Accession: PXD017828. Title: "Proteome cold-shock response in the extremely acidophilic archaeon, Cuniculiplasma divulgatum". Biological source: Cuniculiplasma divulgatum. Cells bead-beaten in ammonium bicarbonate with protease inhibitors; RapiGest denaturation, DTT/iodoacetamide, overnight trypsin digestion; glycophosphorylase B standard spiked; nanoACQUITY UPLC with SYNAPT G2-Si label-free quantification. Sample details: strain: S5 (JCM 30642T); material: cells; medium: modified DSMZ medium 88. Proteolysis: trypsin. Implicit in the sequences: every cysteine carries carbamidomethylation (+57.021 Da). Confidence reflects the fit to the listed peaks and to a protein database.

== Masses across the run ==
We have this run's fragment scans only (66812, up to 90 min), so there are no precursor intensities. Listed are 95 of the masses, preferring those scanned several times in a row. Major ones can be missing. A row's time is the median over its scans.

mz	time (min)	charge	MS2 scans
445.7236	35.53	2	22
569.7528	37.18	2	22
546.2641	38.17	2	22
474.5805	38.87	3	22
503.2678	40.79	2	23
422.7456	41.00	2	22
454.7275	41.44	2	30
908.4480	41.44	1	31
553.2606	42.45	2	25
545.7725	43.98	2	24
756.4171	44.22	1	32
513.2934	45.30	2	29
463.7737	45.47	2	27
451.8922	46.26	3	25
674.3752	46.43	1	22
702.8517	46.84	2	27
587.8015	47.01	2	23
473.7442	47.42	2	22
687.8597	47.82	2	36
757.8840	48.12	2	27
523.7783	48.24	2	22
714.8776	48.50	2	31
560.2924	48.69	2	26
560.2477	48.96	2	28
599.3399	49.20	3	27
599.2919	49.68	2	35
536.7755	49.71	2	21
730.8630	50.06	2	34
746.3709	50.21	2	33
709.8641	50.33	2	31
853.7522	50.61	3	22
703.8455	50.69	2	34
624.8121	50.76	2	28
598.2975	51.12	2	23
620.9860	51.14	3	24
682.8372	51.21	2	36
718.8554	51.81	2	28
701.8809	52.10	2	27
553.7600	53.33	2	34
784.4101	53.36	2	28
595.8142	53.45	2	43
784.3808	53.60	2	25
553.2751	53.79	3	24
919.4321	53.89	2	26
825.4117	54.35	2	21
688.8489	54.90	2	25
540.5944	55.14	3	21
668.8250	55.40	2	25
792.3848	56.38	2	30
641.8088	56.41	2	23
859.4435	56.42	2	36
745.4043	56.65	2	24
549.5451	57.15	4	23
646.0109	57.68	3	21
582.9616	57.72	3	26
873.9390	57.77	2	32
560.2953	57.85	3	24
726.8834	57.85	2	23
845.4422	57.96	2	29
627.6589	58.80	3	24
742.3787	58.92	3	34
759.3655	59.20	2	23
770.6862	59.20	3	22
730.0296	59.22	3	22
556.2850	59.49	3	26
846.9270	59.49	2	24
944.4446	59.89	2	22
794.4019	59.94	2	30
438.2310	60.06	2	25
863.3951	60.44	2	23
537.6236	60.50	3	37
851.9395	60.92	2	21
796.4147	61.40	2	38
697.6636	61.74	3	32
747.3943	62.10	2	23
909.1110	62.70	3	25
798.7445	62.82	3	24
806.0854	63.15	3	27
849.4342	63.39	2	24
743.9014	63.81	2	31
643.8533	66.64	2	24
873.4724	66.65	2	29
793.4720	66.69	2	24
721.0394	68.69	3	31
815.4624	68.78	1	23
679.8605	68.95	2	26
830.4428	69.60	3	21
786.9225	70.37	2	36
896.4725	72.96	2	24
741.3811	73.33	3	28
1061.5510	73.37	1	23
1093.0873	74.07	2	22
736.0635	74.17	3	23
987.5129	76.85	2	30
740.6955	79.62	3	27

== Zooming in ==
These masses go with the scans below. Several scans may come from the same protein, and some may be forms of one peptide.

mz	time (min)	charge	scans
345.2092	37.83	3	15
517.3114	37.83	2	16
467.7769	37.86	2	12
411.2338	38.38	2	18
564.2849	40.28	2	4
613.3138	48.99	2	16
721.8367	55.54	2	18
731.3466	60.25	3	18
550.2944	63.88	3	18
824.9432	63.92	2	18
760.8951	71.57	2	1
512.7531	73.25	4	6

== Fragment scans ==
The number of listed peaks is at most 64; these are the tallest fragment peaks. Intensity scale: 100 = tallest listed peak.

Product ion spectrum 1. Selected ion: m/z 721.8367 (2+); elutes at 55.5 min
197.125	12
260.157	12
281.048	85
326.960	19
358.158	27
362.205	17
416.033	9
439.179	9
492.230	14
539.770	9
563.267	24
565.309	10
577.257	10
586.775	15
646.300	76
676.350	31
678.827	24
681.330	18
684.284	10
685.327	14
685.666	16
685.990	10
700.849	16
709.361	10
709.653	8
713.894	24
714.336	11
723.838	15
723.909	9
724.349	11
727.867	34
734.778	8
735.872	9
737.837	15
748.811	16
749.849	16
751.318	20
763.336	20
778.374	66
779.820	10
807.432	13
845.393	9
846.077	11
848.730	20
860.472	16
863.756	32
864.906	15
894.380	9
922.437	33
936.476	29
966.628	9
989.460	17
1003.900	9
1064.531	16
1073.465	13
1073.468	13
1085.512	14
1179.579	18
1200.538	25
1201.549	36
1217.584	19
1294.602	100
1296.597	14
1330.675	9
Fragment ions:
- 358.158: b3
- 646.300: y5
- 684.284: b5
- 922.437: y7
- 1085.512: y8
- 1200.538: y9
- 1201.549: y9 isotope
Best match: LEDYYLPNEMR
Conf.: probable, 90%
Protein: 2-oxoacid dehydrogenase multienzyme complex, 2-oxoacid decarboxylase (E1) component subunit beta (CSP5_0255, A0A1N5SJU9)

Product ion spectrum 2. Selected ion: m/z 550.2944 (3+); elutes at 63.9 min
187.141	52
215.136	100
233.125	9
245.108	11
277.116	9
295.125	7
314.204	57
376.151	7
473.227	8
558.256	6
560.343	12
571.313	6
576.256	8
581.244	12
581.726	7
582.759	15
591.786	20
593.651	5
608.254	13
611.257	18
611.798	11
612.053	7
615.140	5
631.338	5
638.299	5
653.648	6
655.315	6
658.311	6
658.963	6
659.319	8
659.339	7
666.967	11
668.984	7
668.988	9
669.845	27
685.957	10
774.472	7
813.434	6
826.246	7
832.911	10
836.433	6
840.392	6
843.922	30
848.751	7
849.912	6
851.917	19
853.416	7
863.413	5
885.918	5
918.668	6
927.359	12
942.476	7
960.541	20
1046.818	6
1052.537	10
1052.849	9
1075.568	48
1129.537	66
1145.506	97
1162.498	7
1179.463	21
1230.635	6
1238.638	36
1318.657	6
Fragment ions:
- 187.141: a2
- 215.136: b2
- 314.204: b3
- 376.151: internal PYD
- 560.343: y5
- 659.339: y12-H2O++
- 774.472: y7
- 960.541: y9
- 1075.568: y10
- 1238.638: y11
- 1318.657: y12-NH3
Best match: TLVPYDGETILNSVK
Conf.: secure, 99%
Protein: 2-oxoacid dehydrogenase multienzyme complex, 2-oxoacid decarboxylase (E1) component subunit beta (CSP5_0255, A0A1N5SJU9)

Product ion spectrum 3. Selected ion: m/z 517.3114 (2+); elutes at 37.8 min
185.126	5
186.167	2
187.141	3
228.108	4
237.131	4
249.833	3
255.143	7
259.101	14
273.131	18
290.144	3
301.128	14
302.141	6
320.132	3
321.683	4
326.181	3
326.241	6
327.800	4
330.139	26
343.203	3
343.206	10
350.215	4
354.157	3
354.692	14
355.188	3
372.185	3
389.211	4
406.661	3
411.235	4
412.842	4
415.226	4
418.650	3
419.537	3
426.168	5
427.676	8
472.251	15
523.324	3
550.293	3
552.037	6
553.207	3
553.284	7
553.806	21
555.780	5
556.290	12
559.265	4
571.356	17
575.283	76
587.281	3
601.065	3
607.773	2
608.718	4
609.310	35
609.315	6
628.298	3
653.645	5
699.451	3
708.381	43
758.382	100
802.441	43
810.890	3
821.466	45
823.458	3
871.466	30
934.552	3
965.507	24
Fragment ions:
- 255.143: y2-NH3
- 326.181: y3-NH3
- 326.241: b3
- 343.206: y3
- 354.692: y6++
- 411.235: y7++
- 472.251: y4
- 609.310: y5
- 708.381: y6
- 821.466: y7
- 934.552: y8
Best match: VIIVHEAPR
Conf.: secure, 99%
Protein: 2-oxoacid dehydrogenase multienzyme complex, 2-oxoacid decarboxylase (E1) component subunit beta (CSP5_0255, A0A1N5SJU9)

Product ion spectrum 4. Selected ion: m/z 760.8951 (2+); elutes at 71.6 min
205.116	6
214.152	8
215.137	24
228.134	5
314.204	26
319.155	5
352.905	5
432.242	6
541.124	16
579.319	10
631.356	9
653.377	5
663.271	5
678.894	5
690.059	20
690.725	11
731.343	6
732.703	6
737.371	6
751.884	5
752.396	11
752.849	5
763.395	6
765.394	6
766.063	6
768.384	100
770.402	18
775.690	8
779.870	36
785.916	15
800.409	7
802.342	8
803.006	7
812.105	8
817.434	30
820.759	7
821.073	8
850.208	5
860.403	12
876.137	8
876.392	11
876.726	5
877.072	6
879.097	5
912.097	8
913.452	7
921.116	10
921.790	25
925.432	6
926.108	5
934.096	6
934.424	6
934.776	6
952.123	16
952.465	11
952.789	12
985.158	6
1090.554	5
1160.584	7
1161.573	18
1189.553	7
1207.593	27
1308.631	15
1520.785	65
Fragment ions:
- 205.116: y2
- 215.137: b2
- 314.204: b3
- 319.155: y3
- 432.242: y4
- 751.884: precursor-H2O++
- 1189.553: y11-H2O
Best match: TLVPYDGETILNSV
Conf.: favoured, 80%
Not ruled out: other - outside chance, 20%
Protein: 2-oxoacid dehydrogenase multienzyme complex, 2-oxoacid decarboxylase (E1) component subunit beta (CSP5_0255, A0A1N5SJU9), if the peptide is right

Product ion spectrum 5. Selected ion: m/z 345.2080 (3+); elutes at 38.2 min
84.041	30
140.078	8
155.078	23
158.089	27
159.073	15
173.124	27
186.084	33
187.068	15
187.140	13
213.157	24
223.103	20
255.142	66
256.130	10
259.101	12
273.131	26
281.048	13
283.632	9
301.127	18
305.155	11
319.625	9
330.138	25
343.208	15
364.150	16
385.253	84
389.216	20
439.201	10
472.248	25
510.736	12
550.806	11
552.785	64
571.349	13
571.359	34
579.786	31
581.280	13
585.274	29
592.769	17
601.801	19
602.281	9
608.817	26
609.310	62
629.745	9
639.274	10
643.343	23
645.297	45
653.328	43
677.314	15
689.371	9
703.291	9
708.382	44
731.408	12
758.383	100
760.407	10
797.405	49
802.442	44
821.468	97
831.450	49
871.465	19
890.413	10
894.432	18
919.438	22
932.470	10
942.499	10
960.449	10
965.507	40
Same neutral mass as scan 3, in a different charge state and at about the same time. Recurring here: that scan's y3, y4, y5, y6 and y7.
Fragment ions:
- 213.157: b2
- 255.142: y2-NH3
- 305.155: y5++
- 343.208: y3
- 472.248: y4
- 609.310: y5
- 708.382: y6
- 821.468: y7
Best match: VIIVHEAPR
Conf.: secure, 99%
Protein: 2-oxoacid dehydrogenase multienzyme complex, 2-oxoacid decarboxylase (E1) component subunit beta (CSP5_0255, A0A1N5SJU9)

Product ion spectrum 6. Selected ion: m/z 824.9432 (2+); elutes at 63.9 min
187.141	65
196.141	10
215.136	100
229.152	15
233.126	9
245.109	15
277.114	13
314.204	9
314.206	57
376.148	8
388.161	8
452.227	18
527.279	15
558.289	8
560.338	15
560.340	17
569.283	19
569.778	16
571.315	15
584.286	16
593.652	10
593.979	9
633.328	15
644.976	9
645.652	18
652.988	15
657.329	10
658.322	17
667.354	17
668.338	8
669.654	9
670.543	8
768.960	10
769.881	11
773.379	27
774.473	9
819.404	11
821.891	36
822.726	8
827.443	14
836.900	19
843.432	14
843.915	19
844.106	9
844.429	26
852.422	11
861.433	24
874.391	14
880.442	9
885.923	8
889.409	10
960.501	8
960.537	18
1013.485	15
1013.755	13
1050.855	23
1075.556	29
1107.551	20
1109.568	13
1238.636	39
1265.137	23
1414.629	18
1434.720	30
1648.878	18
The same neutral mass as scan 2, at another charge and at about the same time. The peaks in common include scan 2's b2, b3, y5, y7, y9, y10 and y11.
Fragment ions:
- 187.141: a2
- 215.136: b2
- 229.152: y2-NH3
- 314.206: b3
- 376.148: internal PYD
- 560.340: y5
- 668.338: y12++
- 774.473: y7
- 960.537: y9
- 1075.556: y10
- 1238.636: y11
- 1434.720: y13
- 1648.878: precursor
Best match: TLVPYDGETILNSVK
Conf.: secure, 99%
Protein: 2-oxoacid dehydrogenase multienzyme complex, 2-oxoacid decarboxylase (E1) component subunit beta (CSP5_0255, A0A1N5SJU9)

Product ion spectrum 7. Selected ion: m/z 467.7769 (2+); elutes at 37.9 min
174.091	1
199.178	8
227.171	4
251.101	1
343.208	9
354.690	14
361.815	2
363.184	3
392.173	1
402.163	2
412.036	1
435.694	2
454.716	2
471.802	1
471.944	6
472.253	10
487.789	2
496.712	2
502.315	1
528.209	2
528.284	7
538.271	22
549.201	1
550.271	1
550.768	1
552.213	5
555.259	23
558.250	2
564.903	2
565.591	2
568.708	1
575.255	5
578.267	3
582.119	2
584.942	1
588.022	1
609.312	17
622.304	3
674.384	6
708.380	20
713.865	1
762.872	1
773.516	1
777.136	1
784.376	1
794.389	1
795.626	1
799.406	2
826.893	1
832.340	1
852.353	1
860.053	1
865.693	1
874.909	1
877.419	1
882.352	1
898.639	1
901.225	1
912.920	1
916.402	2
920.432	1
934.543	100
Compared with scan 5, the neutral mass is about 99.06 Da lighter. Shared peaks include scan 5's y3, y4, y5 and y6.
Fragment ions:
- 199.178: a2
- 227.171: b2
- 343.208: y3
- 354.690: y6++
- 472.253: y4
- 609.312: y5
- 708.380: y6
- 934.543: precursor
Best match: IIVHEAPR
Conf.: probable, 95%
Protein: 2-oxoacid dehydrogenase multienzyme complex, 2-oxoacid decarboxylase (E1) component subunit beta (CSP5_0255, A0A1N5SJU9)

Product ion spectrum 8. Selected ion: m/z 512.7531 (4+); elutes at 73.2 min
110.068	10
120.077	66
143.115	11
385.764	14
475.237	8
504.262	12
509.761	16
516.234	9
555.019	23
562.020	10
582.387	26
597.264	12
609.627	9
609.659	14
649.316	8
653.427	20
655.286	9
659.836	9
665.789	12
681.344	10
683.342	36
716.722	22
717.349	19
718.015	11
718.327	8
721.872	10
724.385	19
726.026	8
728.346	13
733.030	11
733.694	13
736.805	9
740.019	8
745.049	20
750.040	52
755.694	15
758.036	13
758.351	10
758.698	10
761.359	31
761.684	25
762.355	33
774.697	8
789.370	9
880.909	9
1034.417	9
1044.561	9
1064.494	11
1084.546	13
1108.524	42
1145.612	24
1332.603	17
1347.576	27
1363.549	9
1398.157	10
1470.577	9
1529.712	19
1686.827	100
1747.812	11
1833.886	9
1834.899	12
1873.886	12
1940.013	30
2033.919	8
Fragment ions: nothing assigned
Best match: no reliable match

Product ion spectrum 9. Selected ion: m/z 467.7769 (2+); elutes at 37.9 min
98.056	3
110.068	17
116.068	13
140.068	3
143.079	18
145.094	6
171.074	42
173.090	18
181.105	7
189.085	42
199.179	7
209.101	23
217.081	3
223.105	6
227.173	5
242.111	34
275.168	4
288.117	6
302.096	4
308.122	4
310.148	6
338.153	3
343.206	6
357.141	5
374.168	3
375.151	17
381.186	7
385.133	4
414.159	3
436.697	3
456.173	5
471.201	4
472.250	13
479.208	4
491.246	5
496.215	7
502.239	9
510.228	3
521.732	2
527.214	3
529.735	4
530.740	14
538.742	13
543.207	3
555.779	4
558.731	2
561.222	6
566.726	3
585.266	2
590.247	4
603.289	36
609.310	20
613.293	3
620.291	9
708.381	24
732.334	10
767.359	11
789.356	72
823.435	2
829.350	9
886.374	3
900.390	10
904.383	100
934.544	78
The same precursor as scan 7 and at about the same time. Recurring here: scan 7's b2, y3, y4, y5 and y6.
Fragment ions:
- 110.068: Imm-H
- 199.179: a2
- 227.173: b2
- 343.206: y3
- 472.250: y4
- 609.310: y5
- 708.381: y6
- 934.544: precursor
Best match: IIVHEAPR
Conf.: uncertain, 55%
Not ruled out: other - uncertain, 45%
Protein: 2-oxoacid dehydrogenase multienzyme complex, 2-oxoacid decarboxylase (E1) component subunit beta (CSP5_0255, A0A1N5SJU9), if the peptide is right

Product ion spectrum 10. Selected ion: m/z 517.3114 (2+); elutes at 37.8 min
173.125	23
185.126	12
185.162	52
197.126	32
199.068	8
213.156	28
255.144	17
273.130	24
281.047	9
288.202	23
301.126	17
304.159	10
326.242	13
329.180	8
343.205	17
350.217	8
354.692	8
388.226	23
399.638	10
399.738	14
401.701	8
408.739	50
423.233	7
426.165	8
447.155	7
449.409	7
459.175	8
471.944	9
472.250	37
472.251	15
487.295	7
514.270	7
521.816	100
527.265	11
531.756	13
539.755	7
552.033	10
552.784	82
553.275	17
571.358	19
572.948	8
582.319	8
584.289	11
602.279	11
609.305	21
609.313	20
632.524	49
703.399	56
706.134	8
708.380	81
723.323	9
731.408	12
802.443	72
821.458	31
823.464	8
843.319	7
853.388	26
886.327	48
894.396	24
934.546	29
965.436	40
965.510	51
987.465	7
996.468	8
Same precursor as scan 3 and at about the same time. Recurring here: scan 3's b3, y3, y4, y5, y6, y6++, y7 and y8.
Fragment ions:
- 185.162: a2
- 213.156: b2
- 255.144: y2-NH3
- 326.242: b3
- 343.205: y3
- 350.217: internal IVH
- 354.692: y6++
- 472.251: y4
- 609.313: y5
- 708.380: y6
- 821.458: y7
- 934.546: y8
Best match: VIIVHEAPR
Conf.: secure, 99%
Protein: 2-oxoacid dehydrogenase multienzyme complex, 2-oxoacid decarboxylase (E1) component subunit beta (CSP5_0255, A0A1N5SJU9)

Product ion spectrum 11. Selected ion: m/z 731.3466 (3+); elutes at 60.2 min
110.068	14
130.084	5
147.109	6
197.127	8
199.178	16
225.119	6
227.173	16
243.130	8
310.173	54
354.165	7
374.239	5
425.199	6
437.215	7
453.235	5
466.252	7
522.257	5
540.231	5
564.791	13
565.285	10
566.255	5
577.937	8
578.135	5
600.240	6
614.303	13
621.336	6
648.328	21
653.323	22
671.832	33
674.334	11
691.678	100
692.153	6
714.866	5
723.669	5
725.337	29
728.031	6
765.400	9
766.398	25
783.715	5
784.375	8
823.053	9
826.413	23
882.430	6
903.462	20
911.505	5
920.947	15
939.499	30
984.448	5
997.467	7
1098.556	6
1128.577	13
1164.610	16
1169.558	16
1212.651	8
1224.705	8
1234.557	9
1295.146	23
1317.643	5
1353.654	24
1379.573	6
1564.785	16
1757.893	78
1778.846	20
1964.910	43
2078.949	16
Fragment ions:
- 130.084: y1-NH3
- 374.239: y4
- 725.337: precursor-H2O+++
- 997.467: y9
- 1169.558: y11
- 1778.846: y16
- 1964.910: y18
- 2078.949: y19
Best match: LNGEFDSLFTANEENHGGIK
Conf.: probable, 90%
Protein: GNAT family N-acetyltransferase (CSP5_0837, A0A1N5U7H7)

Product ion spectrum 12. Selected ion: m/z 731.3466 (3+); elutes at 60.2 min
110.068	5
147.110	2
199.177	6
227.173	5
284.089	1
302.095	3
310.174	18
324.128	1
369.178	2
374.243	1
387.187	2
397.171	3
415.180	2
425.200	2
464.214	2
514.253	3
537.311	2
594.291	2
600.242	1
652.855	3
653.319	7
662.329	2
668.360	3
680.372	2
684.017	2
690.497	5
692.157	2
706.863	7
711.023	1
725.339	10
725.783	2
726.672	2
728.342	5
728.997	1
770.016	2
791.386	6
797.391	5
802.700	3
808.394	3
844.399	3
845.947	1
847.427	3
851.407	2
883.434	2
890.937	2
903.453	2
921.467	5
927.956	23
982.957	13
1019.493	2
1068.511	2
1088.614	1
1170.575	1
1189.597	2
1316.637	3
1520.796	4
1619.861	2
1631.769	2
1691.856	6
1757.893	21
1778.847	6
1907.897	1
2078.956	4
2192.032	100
Same precursor as scan 11 and at about the same time. Shared peaks include scan 11's y4, y16 and y19.
Fragment ions:
- 369.178: y7-NH3++
- 374.243: y4
- 397.171: b4-NH3
- 725.339: precursor-H2O+++
- 883.434: y8
- 982.957: y18++
- 1068.511: y10
- 1316.637: y12
- 1631.769: y15
- 1778.847: y16
- 1907.897: y17
- 2078.956: y19
- 2192.032: precursor
Best match: LNGEFDSLFTANEENHGGIK
Conf.: probable, 90%
Protein: GNAT family N-acetyltransferase (CSP5_0837, A0A1N5U7H7)

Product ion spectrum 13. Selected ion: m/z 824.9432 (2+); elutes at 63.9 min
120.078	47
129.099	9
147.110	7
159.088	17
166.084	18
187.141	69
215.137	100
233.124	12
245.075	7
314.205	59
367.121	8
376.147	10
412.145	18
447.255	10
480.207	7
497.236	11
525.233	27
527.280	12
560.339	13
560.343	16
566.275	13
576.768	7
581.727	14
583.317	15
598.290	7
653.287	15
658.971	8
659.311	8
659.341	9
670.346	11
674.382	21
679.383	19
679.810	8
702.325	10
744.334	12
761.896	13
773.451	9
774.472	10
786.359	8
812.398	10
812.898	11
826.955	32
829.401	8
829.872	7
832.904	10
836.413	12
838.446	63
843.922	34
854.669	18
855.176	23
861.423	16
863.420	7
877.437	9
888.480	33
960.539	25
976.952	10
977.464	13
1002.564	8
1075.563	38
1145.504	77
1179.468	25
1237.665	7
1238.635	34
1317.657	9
Same precursor as scan 6 and at about the same time. Shared peaks include scan 6's b2, b3, y5, y7, y9, y10 and y11.
Fragment ions:
- 147.110: y1
- 187.141: a2
- 215.137: b2
- 314.205: b3
- 376.147: internal PYD
- 447.255: y4
- 560.339: y5
- 659.341: y12-H2O++
- 774.472: y7
- 960.539: y9
- 1075.563: y10
- 1238.635: y11
- 1317.657: y12-H2O
Best match: TLVPYDGETILNSVK
Conf.: secure, 99%
Protein: 2-oxoacid dehydrogenase multienzyme complex, 2-oxoacid decarboxylase (E1) component subunit beta (CSP5_0255, A0A1N5SJU9)

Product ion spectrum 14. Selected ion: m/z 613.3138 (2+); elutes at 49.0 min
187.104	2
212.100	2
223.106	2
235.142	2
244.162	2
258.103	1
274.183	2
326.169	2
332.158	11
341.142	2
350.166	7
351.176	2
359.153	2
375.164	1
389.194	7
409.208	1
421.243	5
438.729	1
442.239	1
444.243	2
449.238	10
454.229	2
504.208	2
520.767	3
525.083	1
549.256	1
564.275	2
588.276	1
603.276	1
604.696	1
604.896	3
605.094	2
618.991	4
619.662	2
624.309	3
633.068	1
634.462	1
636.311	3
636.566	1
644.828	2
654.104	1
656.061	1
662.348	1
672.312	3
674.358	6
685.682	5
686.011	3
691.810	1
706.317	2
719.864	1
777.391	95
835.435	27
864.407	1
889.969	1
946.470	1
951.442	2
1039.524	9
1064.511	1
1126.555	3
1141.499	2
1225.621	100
Fragment ions:
- 187.104: b2
- 274.183: y2
- 332.158: b3-H2O
- 350.166: b3
- 375.164: internal PNY
- 389.194: y6++
- 421.243: a4
- 438.729: y7++
- 449.238: b4
- 504.208: internal PNYE
- 549.256: y4-NH3
- 603.276: internal PNYEV
- 777.391: y6
- 1039.524: y8
- 1126.555: y9
Best match: VSYVPNYEVR
Conf.: secure, 99%
Protein: GNAT family N-acetyltransferase (CSP5_0837, A0A1N5U7H7)

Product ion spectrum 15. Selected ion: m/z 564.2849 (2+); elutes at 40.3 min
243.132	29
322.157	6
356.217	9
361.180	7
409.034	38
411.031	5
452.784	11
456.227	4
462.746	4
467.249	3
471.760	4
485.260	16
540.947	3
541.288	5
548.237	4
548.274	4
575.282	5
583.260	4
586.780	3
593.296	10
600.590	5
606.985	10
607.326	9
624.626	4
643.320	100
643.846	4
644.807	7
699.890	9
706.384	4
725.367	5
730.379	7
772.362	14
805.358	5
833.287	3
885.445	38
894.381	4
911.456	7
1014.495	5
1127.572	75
Fragment ions:
- 243.132: b2
- 322.157: y6++
- 356.217: b3
- 361.180: y3
- 467.249: b4-H2O
- 485.260: b4
- 643.320: y6
- 772.362: y7
- 885.445: y8
- 1014.495: y9
- 1127.572: precursor
Best match: IELEPGQEGR
Conf.: secure, 99%
Protein: Uncharacterized protein (CSP5_0719, A0A1N5TXN6)

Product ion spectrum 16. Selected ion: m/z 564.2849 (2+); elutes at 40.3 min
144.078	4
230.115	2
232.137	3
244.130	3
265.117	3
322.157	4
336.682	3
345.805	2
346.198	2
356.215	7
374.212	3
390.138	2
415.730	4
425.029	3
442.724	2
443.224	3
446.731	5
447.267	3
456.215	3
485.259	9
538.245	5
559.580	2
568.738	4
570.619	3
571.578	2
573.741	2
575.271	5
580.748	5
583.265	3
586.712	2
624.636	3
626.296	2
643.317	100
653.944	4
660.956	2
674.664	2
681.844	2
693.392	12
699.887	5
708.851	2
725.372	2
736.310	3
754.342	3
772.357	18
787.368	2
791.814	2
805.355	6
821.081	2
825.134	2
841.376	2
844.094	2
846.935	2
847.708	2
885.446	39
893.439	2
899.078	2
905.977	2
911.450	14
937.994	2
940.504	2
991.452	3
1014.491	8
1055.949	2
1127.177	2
The same precursor as scan 15 and at about the same time. Shared peaks include scan 15's b3, b4, y6, y6++, y7, y8 and y9.
Fragment ions:
- 232.137: y2
- 265.117: y5-NH3++
- 322.157: y6++
- 356.215: b3
- 443.224: y8++
- 485.259: b4
- 626.296: y6-NH3
- 643.317: y6
- 754.342: y7-H2O
- 772.357: y7
- 885.446: y8
- 1014.491: y9
Best match: IELEPGQEGR
Conf.: secure, 99%
Protein: Uncharacterized protein (CSP5_0719, A0A1N5TXN6)

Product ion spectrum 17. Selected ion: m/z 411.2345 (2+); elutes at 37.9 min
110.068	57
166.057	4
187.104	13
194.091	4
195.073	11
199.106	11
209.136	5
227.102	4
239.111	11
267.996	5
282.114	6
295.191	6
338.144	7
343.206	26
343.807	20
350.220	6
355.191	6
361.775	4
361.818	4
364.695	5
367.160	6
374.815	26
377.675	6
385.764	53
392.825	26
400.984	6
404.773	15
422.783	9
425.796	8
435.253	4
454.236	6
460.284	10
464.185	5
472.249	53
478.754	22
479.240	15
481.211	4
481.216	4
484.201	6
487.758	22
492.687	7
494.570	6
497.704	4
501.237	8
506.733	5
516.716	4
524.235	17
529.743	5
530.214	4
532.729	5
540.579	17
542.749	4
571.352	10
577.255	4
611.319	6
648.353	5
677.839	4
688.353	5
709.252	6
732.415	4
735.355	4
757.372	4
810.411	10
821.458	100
Fragment ions: nothing assigned
Best match: none found

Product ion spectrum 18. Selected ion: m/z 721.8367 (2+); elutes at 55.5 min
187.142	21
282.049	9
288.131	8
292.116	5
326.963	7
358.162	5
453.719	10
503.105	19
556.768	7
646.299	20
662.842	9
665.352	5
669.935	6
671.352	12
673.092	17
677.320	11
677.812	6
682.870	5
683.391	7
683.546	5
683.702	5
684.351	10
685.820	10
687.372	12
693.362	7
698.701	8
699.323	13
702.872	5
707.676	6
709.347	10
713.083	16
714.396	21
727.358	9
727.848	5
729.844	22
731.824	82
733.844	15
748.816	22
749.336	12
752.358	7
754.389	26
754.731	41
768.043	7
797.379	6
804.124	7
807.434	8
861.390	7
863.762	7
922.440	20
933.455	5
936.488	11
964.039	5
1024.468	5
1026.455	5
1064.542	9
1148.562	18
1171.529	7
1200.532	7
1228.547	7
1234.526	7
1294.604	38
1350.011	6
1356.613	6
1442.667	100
Same precursor as scan 1 and at about the same time. The peaks in common include scan 1's b3, y5, y7 and y9.
Fragment ions:
- 358.162: b3
- 646.299: y5
- 797.379: b6
- 922.440: y7
- 1200.532: y9
- 1442.667: precursor
Best match: LEDYYLPNEMR
Conf.: probable, 90%
Protein: 2-oxoacid dehydrogenase multienzyme complex, 2-oxoacid decarboxylase (E1) component subunit beta (CSP5_0255, A0A1N5SJU9)

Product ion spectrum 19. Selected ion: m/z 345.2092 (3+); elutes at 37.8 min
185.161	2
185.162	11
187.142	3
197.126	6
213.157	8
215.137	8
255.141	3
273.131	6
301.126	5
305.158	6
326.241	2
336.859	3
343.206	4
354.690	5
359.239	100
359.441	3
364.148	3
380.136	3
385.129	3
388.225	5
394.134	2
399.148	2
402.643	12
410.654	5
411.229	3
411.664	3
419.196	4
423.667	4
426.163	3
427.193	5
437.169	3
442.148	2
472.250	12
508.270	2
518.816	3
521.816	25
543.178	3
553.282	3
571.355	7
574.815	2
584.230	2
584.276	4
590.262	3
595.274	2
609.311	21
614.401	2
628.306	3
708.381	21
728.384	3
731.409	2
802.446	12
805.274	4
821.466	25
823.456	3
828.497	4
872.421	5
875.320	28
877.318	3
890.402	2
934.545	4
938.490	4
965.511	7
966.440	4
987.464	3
The same neutral mass as scan 3, at another charge and at about the same time. The peaks in common include scan 3's y3, y4, y5, y6, y6++, y7, y7++ and y8.
Fragment ions:
- 185.162: a2
- 213.157: b2
- 255.141: y2-NH3
- 305.158: y5++
- 326.241: b3
- 343.206: y3
- 354.690: y6++
- 411.229: y7++
- 472.250: y4
- 609.311: y5
- 708.381: y6
- 821.466: y7
- 934.545: y8
Best match: VIIVHEAPR
Conf.: secure, 99%
Protein: 2-oxoacid dehydrogenase multienzyme complex, 2-oxoacid decarboxylase (E1) component subunit beta (CSP5_0255, A0A1N5SJU9)

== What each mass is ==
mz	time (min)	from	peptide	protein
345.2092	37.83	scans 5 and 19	VIIVHEAPR	2-oxoacid dehydrogenase multienzyme complex, 2-oxoacid decarboxylase (E1) component subunit beta (A0A1N5SJU9)
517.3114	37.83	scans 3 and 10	VIIVHEAPR	2-oxoacid dehydrogenase multienzyme complex, 2-oxoacid decarboxylase (E1) component subunit beta (A0A1N5SJU9)
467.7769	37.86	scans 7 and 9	IIVHEAPR	2-oxoacid dehydrogenase multienzyme complex, 2-oxoacid decarboxylase (E1) component subunit beta (A0A1N5SJU9)
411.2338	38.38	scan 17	unknown	-
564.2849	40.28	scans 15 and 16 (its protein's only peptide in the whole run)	IELEPGQEGR	Uncharacterized protein (A0A1N5TXN6) (rests on one peptide)
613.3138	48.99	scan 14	VSYVPNYEVR	GNAT family N-acetyltransferase (A0A1N5U7H7)
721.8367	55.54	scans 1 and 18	LEDYYLPNEMR	2-oxoacid dehydrogenase multienzyme complex, 2-oxoacid decarboxylase (E1) component subunit beta (A0A1N5SJU9)
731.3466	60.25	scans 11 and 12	LNGEFDSLFTANEENHGGIK	GNAT family N-acetyltransferase (A0A1N5U7H7)
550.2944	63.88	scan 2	TLVPYDGETILNSVK	2-oxoacid dehydrogenase multienzyme complex, 2-oxoacid decarboxylase (E1) component subunit beta (A0A1N5SJU9)
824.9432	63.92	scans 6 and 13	TLVPYDGETILNSVK	2-oxoacid dehydrogenase multienzyme complex, 2-oxoacid decarboxylase (E1) component subunit beta (A0A1N5SJU9)
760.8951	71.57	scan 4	TLVPYDGETILNSV (uncertain)	2-oxoacid dehydrogenase multienzyme complex, 2-oxoacid decarboxylase (E1) component subunit beta (A0A1N5SJU9), if the peptide is right
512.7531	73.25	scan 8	unknown	-

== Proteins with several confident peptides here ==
- Scans 1, 2, 3, 5, 6, 7, 10, 13, 18 and 19: 4 peptides of 2-oxoacid dehydrogenase multienzyme complex, 2-oxoacid decarboxylase (E1) component subunit beta (CSP5_0255, A0A1N5SJU9). These scans cover residues 237-251, 256-264 and 302-312 of its 324 residues. Scans 4 and 9 may belong here too.
- Scans 11, 12 and 14: 2 peptides of GNAT family N-acetyltransferase (CSP5_0837, A0A1N5U7H7). These scans cover residues 29-48 and 84-93 of its 167 residues.